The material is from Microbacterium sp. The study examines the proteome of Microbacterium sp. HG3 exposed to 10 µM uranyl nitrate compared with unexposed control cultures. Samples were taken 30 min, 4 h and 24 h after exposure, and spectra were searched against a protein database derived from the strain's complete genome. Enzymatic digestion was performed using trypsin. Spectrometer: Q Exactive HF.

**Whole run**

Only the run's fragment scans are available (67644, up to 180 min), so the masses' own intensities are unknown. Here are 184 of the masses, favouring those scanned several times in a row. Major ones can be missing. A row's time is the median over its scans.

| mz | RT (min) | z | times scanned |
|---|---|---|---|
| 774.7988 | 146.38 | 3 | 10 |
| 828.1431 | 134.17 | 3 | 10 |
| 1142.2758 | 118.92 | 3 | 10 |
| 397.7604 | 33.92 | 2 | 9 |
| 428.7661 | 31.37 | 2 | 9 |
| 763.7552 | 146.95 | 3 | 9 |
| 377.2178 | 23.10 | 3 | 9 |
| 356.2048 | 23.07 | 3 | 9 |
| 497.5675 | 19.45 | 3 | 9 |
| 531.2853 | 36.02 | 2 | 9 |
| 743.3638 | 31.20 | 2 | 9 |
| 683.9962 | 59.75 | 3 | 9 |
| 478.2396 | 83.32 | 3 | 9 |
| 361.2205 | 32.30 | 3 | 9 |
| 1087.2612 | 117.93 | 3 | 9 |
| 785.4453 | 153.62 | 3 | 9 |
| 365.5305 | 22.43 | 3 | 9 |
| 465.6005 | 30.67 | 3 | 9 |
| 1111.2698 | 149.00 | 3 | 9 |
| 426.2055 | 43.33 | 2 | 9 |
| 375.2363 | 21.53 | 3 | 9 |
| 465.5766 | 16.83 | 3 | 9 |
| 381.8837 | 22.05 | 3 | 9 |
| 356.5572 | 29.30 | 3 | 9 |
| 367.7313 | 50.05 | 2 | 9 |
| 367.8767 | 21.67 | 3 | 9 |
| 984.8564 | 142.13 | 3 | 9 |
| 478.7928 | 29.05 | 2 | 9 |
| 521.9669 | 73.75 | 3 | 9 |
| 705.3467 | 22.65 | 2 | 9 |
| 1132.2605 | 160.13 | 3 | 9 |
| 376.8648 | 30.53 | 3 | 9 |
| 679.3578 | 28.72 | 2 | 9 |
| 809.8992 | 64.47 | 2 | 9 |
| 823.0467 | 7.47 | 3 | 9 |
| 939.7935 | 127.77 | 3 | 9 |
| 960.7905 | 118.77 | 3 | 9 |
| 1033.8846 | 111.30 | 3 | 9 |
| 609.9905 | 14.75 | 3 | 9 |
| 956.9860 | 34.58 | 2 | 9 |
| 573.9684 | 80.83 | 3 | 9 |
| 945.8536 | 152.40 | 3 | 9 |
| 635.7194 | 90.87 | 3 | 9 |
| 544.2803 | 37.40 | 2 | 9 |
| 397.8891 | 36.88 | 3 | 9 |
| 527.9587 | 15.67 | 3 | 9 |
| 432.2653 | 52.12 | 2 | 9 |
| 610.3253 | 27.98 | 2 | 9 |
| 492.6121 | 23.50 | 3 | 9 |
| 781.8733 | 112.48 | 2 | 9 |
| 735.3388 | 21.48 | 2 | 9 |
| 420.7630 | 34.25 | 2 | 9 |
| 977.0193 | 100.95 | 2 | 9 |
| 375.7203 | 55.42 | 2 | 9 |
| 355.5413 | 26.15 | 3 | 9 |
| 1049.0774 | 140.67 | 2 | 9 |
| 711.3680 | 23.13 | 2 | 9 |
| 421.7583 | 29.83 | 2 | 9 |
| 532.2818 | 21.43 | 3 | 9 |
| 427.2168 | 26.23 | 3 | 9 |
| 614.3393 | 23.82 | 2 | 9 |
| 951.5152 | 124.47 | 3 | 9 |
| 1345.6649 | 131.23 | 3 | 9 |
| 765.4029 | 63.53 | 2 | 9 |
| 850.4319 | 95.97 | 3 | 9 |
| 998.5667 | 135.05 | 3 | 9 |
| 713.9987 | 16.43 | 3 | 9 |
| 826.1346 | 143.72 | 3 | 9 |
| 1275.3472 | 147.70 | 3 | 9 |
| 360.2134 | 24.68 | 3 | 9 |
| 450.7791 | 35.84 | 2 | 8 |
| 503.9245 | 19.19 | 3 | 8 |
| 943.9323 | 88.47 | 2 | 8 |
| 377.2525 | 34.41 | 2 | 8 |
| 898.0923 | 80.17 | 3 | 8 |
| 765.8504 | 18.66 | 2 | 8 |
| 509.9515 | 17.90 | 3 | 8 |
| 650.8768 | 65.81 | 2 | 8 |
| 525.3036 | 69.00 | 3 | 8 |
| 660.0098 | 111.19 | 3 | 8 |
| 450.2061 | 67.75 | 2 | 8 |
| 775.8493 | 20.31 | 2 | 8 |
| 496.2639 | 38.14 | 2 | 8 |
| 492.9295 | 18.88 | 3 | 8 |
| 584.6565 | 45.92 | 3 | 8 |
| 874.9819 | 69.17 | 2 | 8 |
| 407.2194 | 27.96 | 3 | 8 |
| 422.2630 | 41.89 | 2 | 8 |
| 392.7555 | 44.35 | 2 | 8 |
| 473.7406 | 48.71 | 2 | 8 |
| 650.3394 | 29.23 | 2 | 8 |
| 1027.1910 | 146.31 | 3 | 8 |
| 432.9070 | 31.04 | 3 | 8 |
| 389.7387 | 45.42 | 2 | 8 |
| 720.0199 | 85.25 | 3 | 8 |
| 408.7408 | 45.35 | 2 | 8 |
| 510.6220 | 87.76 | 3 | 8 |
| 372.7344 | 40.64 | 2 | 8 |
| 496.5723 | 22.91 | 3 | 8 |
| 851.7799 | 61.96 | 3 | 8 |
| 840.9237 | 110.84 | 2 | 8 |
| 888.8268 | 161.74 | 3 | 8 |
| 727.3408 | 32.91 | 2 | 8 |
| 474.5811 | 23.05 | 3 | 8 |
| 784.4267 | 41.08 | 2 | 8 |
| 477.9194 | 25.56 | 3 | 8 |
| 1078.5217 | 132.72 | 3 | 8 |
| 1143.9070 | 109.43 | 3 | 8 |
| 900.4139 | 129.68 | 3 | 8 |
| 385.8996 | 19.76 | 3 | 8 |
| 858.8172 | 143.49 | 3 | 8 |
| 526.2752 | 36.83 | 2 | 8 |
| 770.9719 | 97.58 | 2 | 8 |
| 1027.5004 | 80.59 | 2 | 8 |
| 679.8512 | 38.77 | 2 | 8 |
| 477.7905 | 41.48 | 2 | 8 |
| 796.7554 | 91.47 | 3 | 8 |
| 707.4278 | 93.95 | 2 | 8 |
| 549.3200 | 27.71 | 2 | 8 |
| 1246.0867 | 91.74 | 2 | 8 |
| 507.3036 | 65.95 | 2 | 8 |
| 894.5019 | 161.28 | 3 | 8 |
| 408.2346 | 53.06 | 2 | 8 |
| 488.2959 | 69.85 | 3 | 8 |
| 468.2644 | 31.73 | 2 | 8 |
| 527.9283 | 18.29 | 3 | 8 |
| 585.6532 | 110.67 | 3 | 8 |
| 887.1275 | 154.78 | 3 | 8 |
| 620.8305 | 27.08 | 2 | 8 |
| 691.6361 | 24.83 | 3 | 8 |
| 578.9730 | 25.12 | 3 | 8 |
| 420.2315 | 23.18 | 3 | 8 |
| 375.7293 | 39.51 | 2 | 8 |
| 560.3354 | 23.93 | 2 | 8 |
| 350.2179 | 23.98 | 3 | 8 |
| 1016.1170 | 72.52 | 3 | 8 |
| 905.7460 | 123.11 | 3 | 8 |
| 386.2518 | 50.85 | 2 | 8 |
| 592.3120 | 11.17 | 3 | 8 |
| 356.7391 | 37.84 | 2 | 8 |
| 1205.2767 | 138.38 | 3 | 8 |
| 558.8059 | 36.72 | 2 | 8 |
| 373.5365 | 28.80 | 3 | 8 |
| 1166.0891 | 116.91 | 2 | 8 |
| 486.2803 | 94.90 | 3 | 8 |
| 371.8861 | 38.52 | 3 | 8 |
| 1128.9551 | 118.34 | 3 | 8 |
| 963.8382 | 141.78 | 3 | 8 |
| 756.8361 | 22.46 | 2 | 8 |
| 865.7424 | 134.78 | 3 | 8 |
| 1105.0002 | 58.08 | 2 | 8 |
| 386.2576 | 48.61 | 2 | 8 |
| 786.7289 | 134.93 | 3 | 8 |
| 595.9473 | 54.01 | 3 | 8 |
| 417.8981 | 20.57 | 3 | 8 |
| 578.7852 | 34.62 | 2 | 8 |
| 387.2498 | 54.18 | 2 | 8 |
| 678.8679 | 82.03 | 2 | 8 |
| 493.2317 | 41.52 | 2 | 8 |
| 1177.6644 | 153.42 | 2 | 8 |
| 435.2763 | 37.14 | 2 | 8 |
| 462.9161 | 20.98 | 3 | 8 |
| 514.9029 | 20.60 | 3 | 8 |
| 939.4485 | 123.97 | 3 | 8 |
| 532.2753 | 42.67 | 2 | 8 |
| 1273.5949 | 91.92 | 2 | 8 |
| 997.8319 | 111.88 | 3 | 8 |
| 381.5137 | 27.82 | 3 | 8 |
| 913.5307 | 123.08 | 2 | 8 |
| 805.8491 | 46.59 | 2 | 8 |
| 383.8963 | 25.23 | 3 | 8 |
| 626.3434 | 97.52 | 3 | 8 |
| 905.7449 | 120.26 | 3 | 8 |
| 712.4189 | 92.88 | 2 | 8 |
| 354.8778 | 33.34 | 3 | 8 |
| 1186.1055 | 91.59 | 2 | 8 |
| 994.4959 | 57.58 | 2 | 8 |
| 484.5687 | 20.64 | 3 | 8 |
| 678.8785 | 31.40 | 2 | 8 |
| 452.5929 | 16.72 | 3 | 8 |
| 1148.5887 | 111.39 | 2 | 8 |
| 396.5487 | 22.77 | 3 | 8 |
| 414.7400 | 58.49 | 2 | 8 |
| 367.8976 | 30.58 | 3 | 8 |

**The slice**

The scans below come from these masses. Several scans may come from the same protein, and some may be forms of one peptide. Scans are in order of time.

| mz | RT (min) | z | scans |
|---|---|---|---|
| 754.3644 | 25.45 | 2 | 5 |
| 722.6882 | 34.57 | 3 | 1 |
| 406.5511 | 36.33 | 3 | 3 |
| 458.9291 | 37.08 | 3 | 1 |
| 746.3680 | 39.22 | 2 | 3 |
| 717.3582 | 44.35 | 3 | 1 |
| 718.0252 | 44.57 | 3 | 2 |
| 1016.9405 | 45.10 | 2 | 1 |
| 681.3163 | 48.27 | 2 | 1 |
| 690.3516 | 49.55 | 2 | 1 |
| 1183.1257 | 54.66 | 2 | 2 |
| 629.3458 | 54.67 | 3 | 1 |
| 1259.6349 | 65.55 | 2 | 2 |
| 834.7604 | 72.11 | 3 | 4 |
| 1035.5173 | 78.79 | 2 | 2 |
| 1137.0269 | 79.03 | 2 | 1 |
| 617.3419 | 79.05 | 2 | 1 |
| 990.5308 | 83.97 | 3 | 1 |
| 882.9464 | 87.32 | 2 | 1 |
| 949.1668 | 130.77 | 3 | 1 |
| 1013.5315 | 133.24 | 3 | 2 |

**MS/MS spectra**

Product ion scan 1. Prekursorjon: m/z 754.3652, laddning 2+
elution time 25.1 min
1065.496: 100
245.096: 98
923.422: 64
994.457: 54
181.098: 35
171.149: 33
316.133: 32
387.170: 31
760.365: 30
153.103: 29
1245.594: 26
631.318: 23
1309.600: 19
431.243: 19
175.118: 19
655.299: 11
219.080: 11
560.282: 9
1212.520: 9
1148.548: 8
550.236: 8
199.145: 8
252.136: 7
Top hit: VVPM(ox)AAYEAEQQR (confidence 99%)
From: Membrane protein insertase YidC (yidC, A0AAD3ZX60, Microbacterium maritypicum)
Matched peaks: 175.118 is y1, 431.243 is y3, 560.282 is y4, 631.318 is y5, 760.365 is y6, 923.422 is y7, 994.457 is y8, 1065.496 is y9, 1212.520 is y10, 1309.600 is y11, 655.299 is y11(2+), 199.145 is b2, 1245.594 is y11-64, 171.149 is a2, 219.080 is int M(ox)A, 245.096 is int PM(ox), 316.133 is int PM(ox)A, 387.170 is int PM(ox)AA, 550.236 is int PM(ox)AAY

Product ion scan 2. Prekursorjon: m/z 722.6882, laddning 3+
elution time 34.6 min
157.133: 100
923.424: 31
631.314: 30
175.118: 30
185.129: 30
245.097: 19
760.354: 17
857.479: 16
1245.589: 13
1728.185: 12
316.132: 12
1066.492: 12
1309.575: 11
Against scan 1, the neutral mass is about 658.33 Da heavier. Shared peaks include scan 1's y1, y5, y6, y7 and y11. Shifted by that mass: that scan's b2 to 857.479 (b9 here).
Top hit: AIDSSGKVVPM(ox)AAYEAEQQR (confidence 65%) or ALDSSGKVVPM(ox)AAYEAEQQR (confidence 20%)
Leucine and isoleucine cannot be told apart here.
From: Membrane protein insertase YidC (yidC, A0AAD3ZX60, Microbacterium maritypicum)
Matched peaks under the best match: 175.118 is y1, 631.314 is y5, 760.354 is y6, 923.424 is y7, 1309.575 is y11, 185.129 is b2, 857.479 is b9, 1245.589 is y11-64, 157.133 is a2, 245.097 is int PM(ox), 316.132 is int PM(ox)A

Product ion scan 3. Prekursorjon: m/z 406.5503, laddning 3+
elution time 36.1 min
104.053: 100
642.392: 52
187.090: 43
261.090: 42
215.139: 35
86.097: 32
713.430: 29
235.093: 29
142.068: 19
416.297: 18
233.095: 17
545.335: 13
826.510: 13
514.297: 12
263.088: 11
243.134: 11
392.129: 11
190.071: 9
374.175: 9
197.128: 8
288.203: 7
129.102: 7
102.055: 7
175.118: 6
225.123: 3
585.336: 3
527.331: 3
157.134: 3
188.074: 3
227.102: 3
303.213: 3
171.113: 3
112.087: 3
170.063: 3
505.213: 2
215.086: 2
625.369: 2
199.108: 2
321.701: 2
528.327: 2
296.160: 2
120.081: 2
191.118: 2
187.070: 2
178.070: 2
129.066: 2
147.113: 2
Top hit: MMEIAPELRK (confidence 99%)
From: Membrane protein insertase YidC (yidC, A0AAD3ZX60, Microbacterium maritypicum)
Matched peaks: 147.113 is y1, 303.213 is y2, 416.297 is y3, 545.335 is y4, 642.392 is y5, 321.701 is y5(2+), 713.430 is y6, 826.510 is y7, 263.088 is b2, 392.129 is b3, 505.213 is b4, 129.102 is y1-18, 527.331 is y4-18, 625.369 is y5-17, 235.093 is a2, 199.108 is int PE-28, 215.139 is int EI-28, 225.123 is int EI-18, 227.102 is int PE, 233.095 is int ME-28, 243.134 is int EI, 261.090 is int ME, 374.175 is int MEI, 86.097 is immonium L/I, 102.055 is immonium E, 104.053 is immonium M, 112.087 is immonium R-17

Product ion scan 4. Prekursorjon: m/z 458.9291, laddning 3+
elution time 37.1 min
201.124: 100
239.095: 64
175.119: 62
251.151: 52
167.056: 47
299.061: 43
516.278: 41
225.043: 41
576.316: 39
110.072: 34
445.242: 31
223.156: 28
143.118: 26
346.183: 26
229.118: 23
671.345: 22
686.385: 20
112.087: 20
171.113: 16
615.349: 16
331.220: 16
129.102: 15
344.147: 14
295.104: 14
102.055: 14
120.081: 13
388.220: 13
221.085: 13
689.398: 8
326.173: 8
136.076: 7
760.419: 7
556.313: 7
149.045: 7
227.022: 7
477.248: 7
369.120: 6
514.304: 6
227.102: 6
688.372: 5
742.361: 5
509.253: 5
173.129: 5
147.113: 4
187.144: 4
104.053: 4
Top hit: HIPEVIAVAGGPSK (confidence 99%)
Matched peaks: 147.113 is y1, 388.220 is y4, 445.242 is y5, 516.278 is y6, 615.349 is y7, 686.385 is y8, 251.151 is b2, 477.248 is b4, 576.316 is b5, 689.398 is b6, 129.102 is y1-18, 223.156 is a2, 326.173 is int PEV, 102.055 is immonium E, 110.072 is immonium H

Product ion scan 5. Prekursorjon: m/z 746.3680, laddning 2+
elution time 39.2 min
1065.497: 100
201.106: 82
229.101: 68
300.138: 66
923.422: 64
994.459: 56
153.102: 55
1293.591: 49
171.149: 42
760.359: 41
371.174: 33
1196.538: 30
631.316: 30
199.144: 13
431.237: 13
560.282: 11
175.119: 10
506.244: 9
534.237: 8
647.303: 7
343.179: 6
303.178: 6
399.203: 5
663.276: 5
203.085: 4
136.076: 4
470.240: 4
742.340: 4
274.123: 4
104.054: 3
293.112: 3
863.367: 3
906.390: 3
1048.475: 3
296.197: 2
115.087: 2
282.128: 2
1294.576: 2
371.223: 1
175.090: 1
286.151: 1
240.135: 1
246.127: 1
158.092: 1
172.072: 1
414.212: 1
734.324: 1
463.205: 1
Compared with scan 1, the neutral mass is about 15.99 Da lighter. Recurring here: scan 1's y1, y3, y4, y5, y6, y7, y8 and y9. Shifted by that mass, divided by the ion's charge: scan 1's y10 to 1196.538, y11 to 1293.591, y11(2+) to 647.303.
Top hit: VVPMAAYEAEQQR (confidence 99%)
From: Membrane protein insertase YidC (yidC, A0AAD3ZX60, Microbacterium maritypicum)
Matched peaks: 175.119 is y1, 303.178 is y2, 431.237 is y3, 560.282 is y4, 631.316 is y5, 760.359 is y6, 923.422 is y7, 994.459 is y8, 1065.497 is y9, 1196.538 is y10, 1293.591 is y11, 647.303 is y11(2+), 199.144 is b2, 296.197 is b3, 158.092 is y1-17, 286.151 is y2-17, 414.212 is y3-17, 906.390 is y7-17, 1048.475 is y9-17, 171.149 is a2, 175.090 is int MA-28, 201.106 is int PM-28, 203.085 is int MA, 229.101 is int PM, 274.123 is int MAA, 293.112 is int YE, 300.138 is int PMA, 371.174 is int PMAA, 534.237 is int PMAAY, 104.054 is immonium M, 136.076 is immonium Y

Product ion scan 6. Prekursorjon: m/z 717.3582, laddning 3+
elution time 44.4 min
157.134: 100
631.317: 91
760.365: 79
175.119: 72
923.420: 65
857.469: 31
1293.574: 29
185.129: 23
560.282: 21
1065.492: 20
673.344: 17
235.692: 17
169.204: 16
Against scan 5, the neutral mass is about 658.33 Da heavier. The peaks in common include that scan's y1, y4, y5, y6, y7, y9 and y11. Shifted by that mass: that scan's b2 to 857.469 (b9 here).
Top hit: AIDSSGKVVPMAAYEAEQQR (confidence 65%) or ALDSSGKVVPMAAYEAEQQR (confidence 20%)
Leucine and isoleucine cannot be told apart here.
From: Membrane protein insertase YidC (yidC, A0AAD3ZX60, Microbacterium maritypicum)
Matched peaks under the best match: 175.119 is y1, 560.282 is y4, 631.317 is y5, 760.365 is y6, 923.420 is y7, 1065.492 is y9, 1293.574 is y11, 185.129 is b2, 857.469 is b9, 157.134 is a2

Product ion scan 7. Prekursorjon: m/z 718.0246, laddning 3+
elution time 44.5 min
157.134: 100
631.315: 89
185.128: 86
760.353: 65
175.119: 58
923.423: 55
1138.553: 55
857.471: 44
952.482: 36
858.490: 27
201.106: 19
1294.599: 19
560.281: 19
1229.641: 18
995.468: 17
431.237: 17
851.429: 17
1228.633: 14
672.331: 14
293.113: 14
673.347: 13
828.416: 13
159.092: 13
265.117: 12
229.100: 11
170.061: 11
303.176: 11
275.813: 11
Top hit: AIDSSGKVVPMAAYEAEQQR picked at isotope +2 (confidence 65%) or ALDSSGKVVPMAAYEAEQQR picked at isotope +2 (confidence 25%)
Leucine and isoleucine cannot be told apart here.
From: Membrane protein insertase YidC (yidC, A0AAD3ZX60, Microbacterium maritypicum)
Matched peaks under the best match: 175.119 is y1, 303.176 is y2, 431.237 is y3, 560.281 is y4, 631.315 is y5, 760.353 is y6, 923.423 is y7, 185.128 is b2, 857.471 is b9, 157.134 is a2, 201.106 is int PM-28, 229.100 is int PM, 265.117 is int YE-28, 293.113 is int YE

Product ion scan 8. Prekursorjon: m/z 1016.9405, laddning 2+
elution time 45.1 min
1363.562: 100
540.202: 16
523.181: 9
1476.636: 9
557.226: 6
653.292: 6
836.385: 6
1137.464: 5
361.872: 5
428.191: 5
Top hit: AANNGEIPEADDSEGWTEK (confidence 90%)
Matched peaks: 836.385 is y7, 1137.464 is y10, 1363.562 is y12, 1476.636 is y13, 428.191 is b5, 557.226 is b6, 540.202 is b6-17, 653.292 is b7-17

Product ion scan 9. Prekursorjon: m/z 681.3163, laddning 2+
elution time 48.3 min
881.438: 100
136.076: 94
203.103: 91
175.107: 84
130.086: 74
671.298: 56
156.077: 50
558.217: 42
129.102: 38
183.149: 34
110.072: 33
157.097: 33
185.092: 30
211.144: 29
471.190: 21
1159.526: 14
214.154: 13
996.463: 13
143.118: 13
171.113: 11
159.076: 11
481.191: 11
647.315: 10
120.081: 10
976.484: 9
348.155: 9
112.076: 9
Top hit: TTYDPILSGEEH (confidence 99%)
Matched peaks: 156.077 is y1, 558.217 is y5, 671.298 is y6, 881.438 is y8, 996.463 is y9, 1159.526 is y10, 203.103 is b2, 481.191 is b4, 185.092 is b2-18, 348.155 is b3-18, 175.107 is a2, 183.149 is int PI-28, 211.144 is int PI, 110.072 is immonium H, 136.076 is immonium Y

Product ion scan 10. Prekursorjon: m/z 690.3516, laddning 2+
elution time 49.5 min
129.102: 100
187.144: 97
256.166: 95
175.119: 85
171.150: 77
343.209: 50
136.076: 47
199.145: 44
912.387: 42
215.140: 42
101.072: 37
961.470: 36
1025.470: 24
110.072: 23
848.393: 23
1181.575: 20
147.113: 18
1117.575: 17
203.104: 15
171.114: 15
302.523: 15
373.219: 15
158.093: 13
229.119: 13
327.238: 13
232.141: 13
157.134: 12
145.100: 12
Top hit: VVGVLGSM(ox)YDPAR (confidence 99%)
Matched peaks: 175.119 is y1, 343.209 is y3, 912.387 is y8, 1025.470 is y9, 1181.575 is y11, 199.145 is b2, 256.166 is b3, 158.093 is y1-17, 848.393 is y8-64, 961.470 is y9-64, 171.150 is a2, 171.114 is int LG, 136.076 is immonium Y

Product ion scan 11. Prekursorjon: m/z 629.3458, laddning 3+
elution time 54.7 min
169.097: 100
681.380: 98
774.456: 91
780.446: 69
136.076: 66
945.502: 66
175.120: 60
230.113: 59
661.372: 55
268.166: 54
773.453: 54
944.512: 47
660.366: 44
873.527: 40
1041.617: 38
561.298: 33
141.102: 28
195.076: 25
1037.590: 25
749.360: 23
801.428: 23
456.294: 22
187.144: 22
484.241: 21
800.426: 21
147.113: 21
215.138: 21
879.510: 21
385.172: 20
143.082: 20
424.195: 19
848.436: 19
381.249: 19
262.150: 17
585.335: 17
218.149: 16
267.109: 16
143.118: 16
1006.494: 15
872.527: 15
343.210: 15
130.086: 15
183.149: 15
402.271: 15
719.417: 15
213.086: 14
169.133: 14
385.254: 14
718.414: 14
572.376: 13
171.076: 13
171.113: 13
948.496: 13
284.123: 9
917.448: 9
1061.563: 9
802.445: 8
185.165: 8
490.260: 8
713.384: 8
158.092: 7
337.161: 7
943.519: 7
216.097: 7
Top hit: AAGHSPDLVSAVVGQAHLR picked at isotope +1 (confidence 99%)
Matched peaks: 175.120 is y1, 681.380 is y6, 780.446 is y7, 879.510 is y8, 1037.590 is y10, 143.082 is b2, 337.161 is b4, 424.195 is b5, 749.360 is b8, 848.436 is b9, 1006.494 is b11, 158.092 is y1-17, 917.448 is b10-18

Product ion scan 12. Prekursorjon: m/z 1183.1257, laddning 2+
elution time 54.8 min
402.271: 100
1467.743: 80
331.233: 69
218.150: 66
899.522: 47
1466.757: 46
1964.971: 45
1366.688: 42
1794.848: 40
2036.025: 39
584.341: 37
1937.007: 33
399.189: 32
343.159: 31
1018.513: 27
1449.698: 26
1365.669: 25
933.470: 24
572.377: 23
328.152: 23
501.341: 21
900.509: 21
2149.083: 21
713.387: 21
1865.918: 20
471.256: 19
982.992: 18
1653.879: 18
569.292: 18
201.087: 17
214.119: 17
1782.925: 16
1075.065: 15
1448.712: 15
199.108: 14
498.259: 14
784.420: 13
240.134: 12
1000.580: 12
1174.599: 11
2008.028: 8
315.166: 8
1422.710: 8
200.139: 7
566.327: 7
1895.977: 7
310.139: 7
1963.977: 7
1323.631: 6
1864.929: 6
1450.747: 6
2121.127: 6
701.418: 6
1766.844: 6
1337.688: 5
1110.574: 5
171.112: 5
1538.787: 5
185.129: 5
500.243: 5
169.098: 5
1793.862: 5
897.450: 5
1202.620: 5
Top hit: AAAEKIEADRFYTPTEAVALAK (confidence 99%)
From: 50S ribosomal protein L1 (rplA, A0ACD4B4H9, Microbacterium maritypicum)
Matched peaks: 218.150 is y2, 331.233 is y3, 402.271 is y4, 501.341 is y5, 572.377 is y6, 701.418 is y7, 899.522 is y9, 1000.580 is y10, 214.119 is b3, 343.159 is b4, 471.256 is b5, 584.341 is b6, 713.387 is b7, 784.420 is b8, 1202.620 is b11, 1365.669 is b12, 1793.862 is b16, 897.450 is b16(2+), 1864.929 is b17, 1963.977 is b18, 200.139 is y2-18, 566.327 is b6-18, 1448.712 is b13-18, 1449.698 is b13-17, 315.166 is a4, 1337.688 is a12, 1174.599 is precursor-17(2+), 171.112 is int AV, 185.129 is int AL, 199.108 is int TP, 201.087 is int AE, 310.139 is int PTE-18, 328.152 is int PTE, 399.189 is int PTEA, 498.259 is int PTEAV, 569.292 is int PTEAVA

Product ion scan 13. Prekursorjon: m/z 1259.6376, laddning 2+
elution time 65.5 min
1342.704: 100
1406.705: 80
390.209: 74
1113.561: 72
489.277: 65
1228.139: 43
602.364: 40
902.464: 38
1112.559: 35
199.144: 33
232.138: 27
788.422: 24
Top hit: VVIGEGEKDNAPM(ox)LFNGEIVGTGR (confidence 90%)
Matched peaks: 232.138 is y2, 390.209 is y4, 489.277 is y5, 602.364 is y6, 788.422 is y8, 902.464 is y9, 1406.705 is y13, 199.144 is b2, 1112.559 is b11, 1342.704 is y13-64

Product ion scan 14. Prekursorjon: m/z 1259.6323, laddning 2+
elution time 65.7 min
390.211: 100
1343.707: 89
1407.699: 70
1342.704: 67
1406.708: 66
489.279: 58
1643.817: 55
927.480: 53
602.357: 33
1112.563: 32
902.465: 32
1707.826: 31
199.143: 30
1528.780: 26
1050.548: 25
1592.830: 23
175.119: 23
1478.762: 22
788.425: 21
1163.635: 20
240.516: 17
Same precursor as scan 13 and at about the same time. Shared peaks include scan 13's b2, b11, y4, y5, y6, y8, y9 and y13.
Top hit: VVIGEGEKDNAPM(ox)LFNGEIVGTGR (confidence 90%)
Matched peaks: 175.119 is y1, 390.211 is y4, 489.279 is y5, 602.357 is y6, 788.425 is y8, 902.465 is y9, 1406.708 is y13, 199.143 is b2, 927.480 is b9, 1112.563 is b11, 1342.704 is y13-64, 1343.707 is y13-64+i

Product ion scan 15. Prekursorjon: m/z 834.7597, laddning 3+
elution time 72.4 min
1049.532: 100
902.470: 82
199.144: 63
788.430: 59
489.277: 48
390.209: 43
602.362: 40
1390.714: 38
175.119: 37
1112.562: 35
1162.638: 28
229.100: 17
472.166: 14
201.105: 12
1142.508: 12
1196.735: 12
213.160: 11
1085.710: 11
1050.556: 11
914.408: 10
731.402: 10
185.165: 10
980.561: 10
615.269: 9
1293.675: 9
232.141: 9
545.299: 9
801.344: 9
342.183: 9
Against scan 14, this peptide measures about 15.99 Da lighter. Shared peaks include that scan's b2, b11, y1, y4, y5, y6, y8 and y9. Shifted by that mass: scan 14's y13 to 1390.714.
Top hit: VVIGEGEKDNAPMLFNGEIVGTGR (confidence 99%)
Matched peaks: 175.119 is y1, 232.141 is y2, 390.209 is y4, 489.277 is y5, 602.362 is y6, 731.402 is y7, 788.430 is y8, 902.470 is y9, 1049.532 is y10, 1162.638 is y11, 1293.675 is y12, 1390.714 is y13, 199.144 is b2, 1112.562 is b11, 185.165 is int VI-28, 201.105 is int PM-28, 213.160 is int VI, 229.100 is int PM, 342.183 is int PML

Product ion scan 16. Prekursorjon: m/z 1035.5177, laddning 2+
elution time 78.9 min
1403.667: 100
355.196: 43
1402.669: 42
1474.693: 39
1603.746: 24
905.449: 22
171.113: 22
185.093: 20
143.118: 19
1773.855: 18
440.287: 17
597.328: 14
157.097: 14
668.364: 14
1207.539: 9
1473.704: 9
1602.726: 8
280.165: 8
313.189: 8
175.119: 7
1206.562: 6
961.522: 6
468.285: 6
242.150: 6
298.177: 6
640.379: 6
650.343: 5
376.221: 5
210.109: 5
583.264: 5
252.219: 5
Top hit: SPLGIEAPVGEDGVMLSGGER (confidence 75%) or SPLGLEAPVGEDGVMLSGGER (confidence 15%)
Leucine and isoleucine cannot be told apart here.
Matched peaks under the best match: 175.119 is y1, 905.449 is y9, 1206.562 is y12, 1402.669 is y14, 1473.704 is y15, 185.093 is b2, 298.177 is b3, 355.196 is b4, 468.285 is b5, 597.328 is b6, 668.364 is b7, 280.165 is b3-18, 157.097 is a2, 440.287 is a5, 143.118 is int LG-28, 171.113 is int LG

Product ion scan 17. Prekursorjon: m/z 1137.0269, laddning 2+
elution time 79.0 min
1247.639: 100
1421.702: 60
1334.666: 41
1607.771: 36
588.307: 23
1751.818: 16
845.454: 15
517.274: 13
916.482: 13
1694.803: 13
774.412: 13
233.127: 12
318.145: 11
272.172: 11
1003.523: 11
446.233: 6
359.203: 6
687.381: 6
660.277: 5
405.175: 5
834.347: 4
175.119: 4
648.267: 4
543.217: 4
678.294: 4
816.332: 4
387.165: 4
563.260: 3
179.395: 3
Top hit: SSSPYGSWSSPFSAASVAASSPR (confidence 99%)
Matched peaks: 175.119 is y1, 272.172 is y2, 359.203 is y3, 446.233 is y4, 517.274 is y5, 588.307 is y6, 687.381 is y7, 774.412 is y8, 845.454 is y9, 916.482 is y10, 1003.523 is y11, 1247.639 is y13, 1334.666 is y14, 1421.702 is y15, 1607.771 is y16, 1694.803 is y17, 1751.818 is y18, 648.267 is b7-18, 834.347 is b8-18, 318.145 is int PYG, 405.175 is int SPYG

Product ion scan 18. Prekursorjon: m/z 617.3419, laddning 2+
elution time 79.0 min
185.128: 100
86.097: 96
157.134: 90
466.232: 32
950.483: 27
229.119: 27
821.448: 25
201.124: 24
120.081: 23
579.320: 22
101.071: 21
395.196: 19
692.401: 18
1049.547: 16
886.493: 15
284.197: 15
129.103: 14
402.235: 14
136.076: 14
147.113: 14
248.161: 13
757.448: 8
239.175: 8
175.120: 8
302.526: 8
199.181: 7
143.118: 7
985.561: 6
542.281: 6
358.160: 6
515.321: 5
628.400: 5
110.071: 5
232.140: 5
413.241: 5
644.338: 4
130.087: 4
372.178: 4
Top hit: ALVEELLAM(ox)TK (confidence 99%)
Matched peaks: 147.113 is y1, 248.161 is y2, 395.196 is y3, 466.232 is y4, 579.320 is y5, 692.401 is y6, 821.448 is y7, 950.483 is y8, 1049.547 is y9, 185.128 is b2, 284.197 is b3, 413.241 is b4, 542.281 is b5, 129.103 is y1-18, 130.087 is y1-17, 402.235 is y4-64, 515.321 is y5-64, 628.400 is y6-64, 757.448 is y7-64, 886.493 is y8-64, 985.561 is y9-64, 157.134 is a2, 201.124 is int VE-28, 229.119 is int VE, 358.160 is int VEE, 372.178 is int EEL, 86.097 is immonium L/I

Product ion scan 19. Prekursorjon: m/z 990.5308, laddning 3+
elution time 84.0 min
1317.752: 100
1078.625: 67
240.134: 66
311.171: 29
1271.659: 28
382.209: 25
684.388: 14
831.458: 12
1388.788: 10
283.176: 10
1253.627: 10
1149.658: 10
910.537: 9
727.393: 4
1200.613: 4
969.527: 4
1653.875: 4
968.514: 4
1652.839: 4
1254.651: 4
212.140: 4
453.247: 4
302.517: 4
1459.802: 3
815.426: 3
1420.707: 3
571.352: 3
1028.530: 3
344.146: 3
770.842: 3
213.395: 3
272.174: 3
Top hit: EDVLKAAETATAAPAAAAPAAPAPLEVSPLR (confidence 90%)
Matched peaks: 571.352 is y5, 910.537 is y8, 1078.625 is y10, 1149.658 is y11, 1317.752 is y13, 1388.788 is y14, 1459.802 is y15, 344.146 is b3, 727.393 is b7, 1028.530 is b10, 1200.613 is b12, 1271.659 is b13, 1652.839 is b18, 1253.627 is b13-18, 240.134 is int AAP, 311.171 is int AAPA, 382.209 is int PAAAA

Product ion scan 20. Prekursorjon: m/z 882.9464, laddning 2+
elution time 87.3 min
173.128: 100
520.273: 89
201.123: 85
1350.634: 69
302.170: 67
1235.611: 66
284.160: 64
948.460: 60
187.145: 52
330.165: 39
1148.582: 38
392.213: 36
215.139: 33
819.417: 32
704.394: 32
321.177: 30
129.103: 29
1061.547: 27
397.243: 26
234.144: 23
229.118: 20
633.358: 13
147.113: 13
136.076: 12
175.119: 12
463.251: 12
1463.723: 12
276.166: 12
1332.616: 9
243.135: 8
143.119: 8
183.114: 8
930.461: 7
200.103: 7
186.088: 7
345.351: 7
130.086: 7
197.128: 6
Top hit: SLTLDSSLEDAIGAASSK (confidence 99%)
Matched peaks: 147.113 is y1, 234.144 is y2, 321.177 is y3, 392.213 is y4, 463.251 is y5, 520.273 is y6, 633.358 is y7, 704.394 is y8, 819.417 is y9, 948.460 is y10, 1061.547 is y11, 1148.582 is y12, 1235.611 is y13, 1350.634 is y14, 1463.723 is y15, 201.123 is b2, 302.170 is b3, 129.103 is y1-18, 130.086 is y1-17, 930.461 is y10-18, 1332.616 is y14-18, 183.114 is b2-18, 284.160 is b3-18, 397.243 is b4-18, 173.128 is a2, 187.145 is int LT-28, 197.128 is int LT-18, 200.103 is int GAA, 215.139 is int LT, 229.118 is int LD, 243.135 is int LE, 330.165 is int TLD

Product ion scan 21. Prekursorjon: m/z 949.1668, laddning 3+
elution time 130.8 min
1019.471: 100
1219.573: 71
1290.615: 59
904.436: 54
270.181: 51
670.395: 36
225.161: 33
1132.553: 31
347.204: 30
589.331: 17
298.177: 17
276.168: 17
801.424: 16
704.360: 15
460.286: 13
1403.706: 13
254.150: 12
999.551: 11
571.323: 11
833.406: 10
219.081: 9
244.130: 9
Top hit: VAVPFGVTDLAQTAALASLDAEDELATR picked at isotope +1 (confidence 80%) or VAVPFGVTDLAQVAALASLDAEDELATR picked at isotope +3 (confidence 5%)
More than one sequence is compatible with the scan.
Matched peaks under the best match: 276.168 is y2, 347.204 is y3, 460.286 is y4, 589.331 is y5, 704.360 is y6, 833.406 is y7, 904.436 is y8, 1019.471 is y9, 1132.553 is y10, 1219.573 is y11, 1290.615 is y12, 1403.706 is y13, 270.181 is b3, 571.323 is b6, 670.395 is b7, 999.551 is b10, 244.130 is int TAA

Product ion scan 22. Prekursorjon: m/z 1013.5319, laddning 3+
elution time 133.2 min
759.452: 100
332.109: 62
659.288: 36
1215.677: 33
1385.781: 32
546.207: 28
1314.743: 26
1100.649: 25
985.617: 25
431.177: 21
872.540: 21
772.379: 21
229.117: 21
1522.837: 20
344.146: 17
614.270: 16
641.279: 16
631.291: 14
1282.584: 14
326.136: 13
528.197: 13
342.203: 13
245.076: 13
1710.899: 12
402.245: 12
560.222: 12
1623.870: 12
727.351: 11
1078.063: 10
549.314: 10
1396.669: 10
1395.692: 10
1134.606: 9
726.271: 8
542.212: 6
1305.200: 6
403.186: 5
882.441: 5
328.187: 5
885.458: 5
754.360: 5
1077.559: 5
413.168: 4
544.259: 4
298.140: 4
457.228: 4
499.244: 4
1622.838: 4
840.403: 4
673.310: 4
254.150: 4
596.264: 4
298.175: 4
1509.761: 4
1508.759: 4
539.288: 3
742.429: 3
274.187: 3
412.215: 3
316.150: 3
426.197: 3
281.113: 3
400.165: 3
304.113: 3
Top hit: SDEVDLILGDGTLSTHAVDDLLPLFQVR (confidence 99%)
Matched peaks: 274.187 is y2, 402.245 is y3, 549.314 is y4, 759.452 is y6, 872.540 is y7, 985.617 is y8, 1100.649 is y9, 1215.677 is y10, 1314.743 is y11, 1385.781 is y12, 1522.837 is y13, 1623.870 is y14, 1710.899 is y15, 1077.559 is y20(2+), 332.109 is b3, 431.177 is b4, 546.207 is b5, 659.288 is b6, 772.379 is b7, 885.458 is b8, 742.429 is y6-17, 413.168 is b4-18, 528.197 is b5-18, 641.279 is b6-18, 754.360 is b7-18, 304.113 is a3, 631.291 is a6, 229.117 is int EV, 245.076 is int DE, 326.136 is int DEV-18, 328.187 is int VDL, 342.203 is int DLI, 344.146 is int DEV, 457.228 is int EVDL, 1078.063 is y20(2+)+i

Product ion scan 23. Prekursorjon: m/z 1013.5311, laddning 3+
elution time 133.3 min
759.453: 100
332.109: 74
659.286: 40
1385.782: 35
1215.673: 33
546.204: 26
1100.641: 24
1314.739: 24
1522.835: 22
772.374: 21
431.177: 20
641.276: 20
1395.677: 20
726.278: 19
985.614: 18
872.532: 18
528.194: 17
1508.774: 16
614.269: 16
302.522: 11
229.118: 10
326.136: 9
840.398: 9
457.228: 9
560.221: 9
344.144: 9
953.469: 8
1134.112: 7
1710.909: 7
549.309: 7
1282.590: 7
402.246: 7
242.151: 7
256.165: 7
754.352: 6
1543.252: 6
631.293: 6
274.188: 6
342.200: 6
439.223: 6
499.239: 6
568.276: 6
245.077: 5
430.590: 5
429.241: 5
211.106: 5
Same precursor as scan 22 and at about the same time. Recurring here: that scan's y7, y8, y9, y10, y11, y12, y13 and y15.
Top hit: SDEVDLILGDGTLSTHAVDDLLPLFQVR (confidence 99%)
Matched peaks: 274.188 is y2, 402.246 is y3, 549.309 is y4, 759.453 is y6, 872.532 is y7, 985.614 is y8, 1100.641 is y9, 1215.673 is y10, 1314.739 is y11, 1385.782 is y12, 1522.835 is y13, 1710.909 is y15, 1134.112 is y21(2+), 332.109 is b3, 431.177 is b4, 546.204 is b5, 659.286 is b6, 772.374 is b7, 528.194 is b5-18, 641.276 is b6-18, 754.352 is b7-18, 631.293 is a6, 211.106 is int EV-18, 229.118 is int EV, 245.077 is int DE, 326.136 is int DEV-18, 342.200 is int DLI, 344.144 is int DEV, 457.228 is int EVDL

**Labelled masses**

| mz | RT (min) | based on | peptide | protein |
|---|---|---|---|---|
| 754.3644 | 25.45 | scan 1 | VVPM(ox)AAYEAEQQR | yidC |
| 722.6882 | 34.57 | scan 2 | AIDSSGKVVPM(ox)AAYEAEQQR (I or L uncertain) | yidC |
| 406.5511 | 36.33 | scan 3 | MMEIAPELRK | yidC |
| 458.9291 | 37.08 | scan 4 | HIPEVIAVAGGPSK | - |
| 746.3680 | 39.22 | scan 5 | VVPMAAYEAEQQR | yidC |
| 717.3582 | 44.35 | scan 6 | AIDSSGKVVPMAAYEAEQQR (I or L uncertain) | yidC |
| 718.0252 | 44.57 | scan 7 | AIDSSGKVVPMAAYEAEQQR picked at isotope +2 (I or L uncertain) | yidC |
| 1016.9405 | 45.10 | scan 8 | AANNGEIPEADDSEGWTEK | - |
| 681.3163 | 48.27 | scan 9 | TTYDPILSGEEH | - |
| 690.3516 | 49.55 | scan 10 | VVGVLGSM(ox)YDPAR | - |
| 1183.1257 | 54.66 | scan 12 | AAAEKIEADRFYTPTEAVALAK | rplA |
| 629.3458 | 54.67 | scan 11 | AAGHSPDLVSAVVGQAHLR picked at isotope +1 | - |
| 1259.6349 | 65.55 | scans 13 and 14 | VVIGEGEKDNAPM(ox)LFNGEIVGTGR | - |
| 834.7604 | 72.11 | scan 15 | VVIGEGEKDNAPMLFNGEIVGTGR | - |
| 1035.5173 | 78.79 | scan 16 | SPLGIEAPVGEDGVMLSGGER (I or L uncertain) | - |
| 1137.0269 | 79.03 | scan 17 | SSSPYGSWSSPFSAASVAASSPR | - |
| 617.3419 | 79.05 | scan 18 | ALVEELLAM(ox)TK | - |
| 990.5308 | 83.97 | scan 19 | EDVLKAAETATAAPAAAAPAAPAPLEVSPLR | - |
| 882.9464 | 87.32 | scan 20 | SLTLDSSLEDAIGAASSK | - |
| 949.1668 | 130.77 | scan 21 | VAVPFGVTDLAQTAALASLDAEDELATR picked at isotope +1 (uncertain) | - |
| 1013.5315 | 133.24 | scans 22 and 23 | SDEVDLILGDGTLSTHAVDDLLPLFQVR | - |

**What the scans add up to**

- Scans 1, 2, 3, 5, 6 and 7: 3 peptides of Membrane protein insertase YidC (yidC, A0AAD3ZX60, Microbacterium maritypicum). These scans cover residues 88-97 and 306-325 of its 356 residues.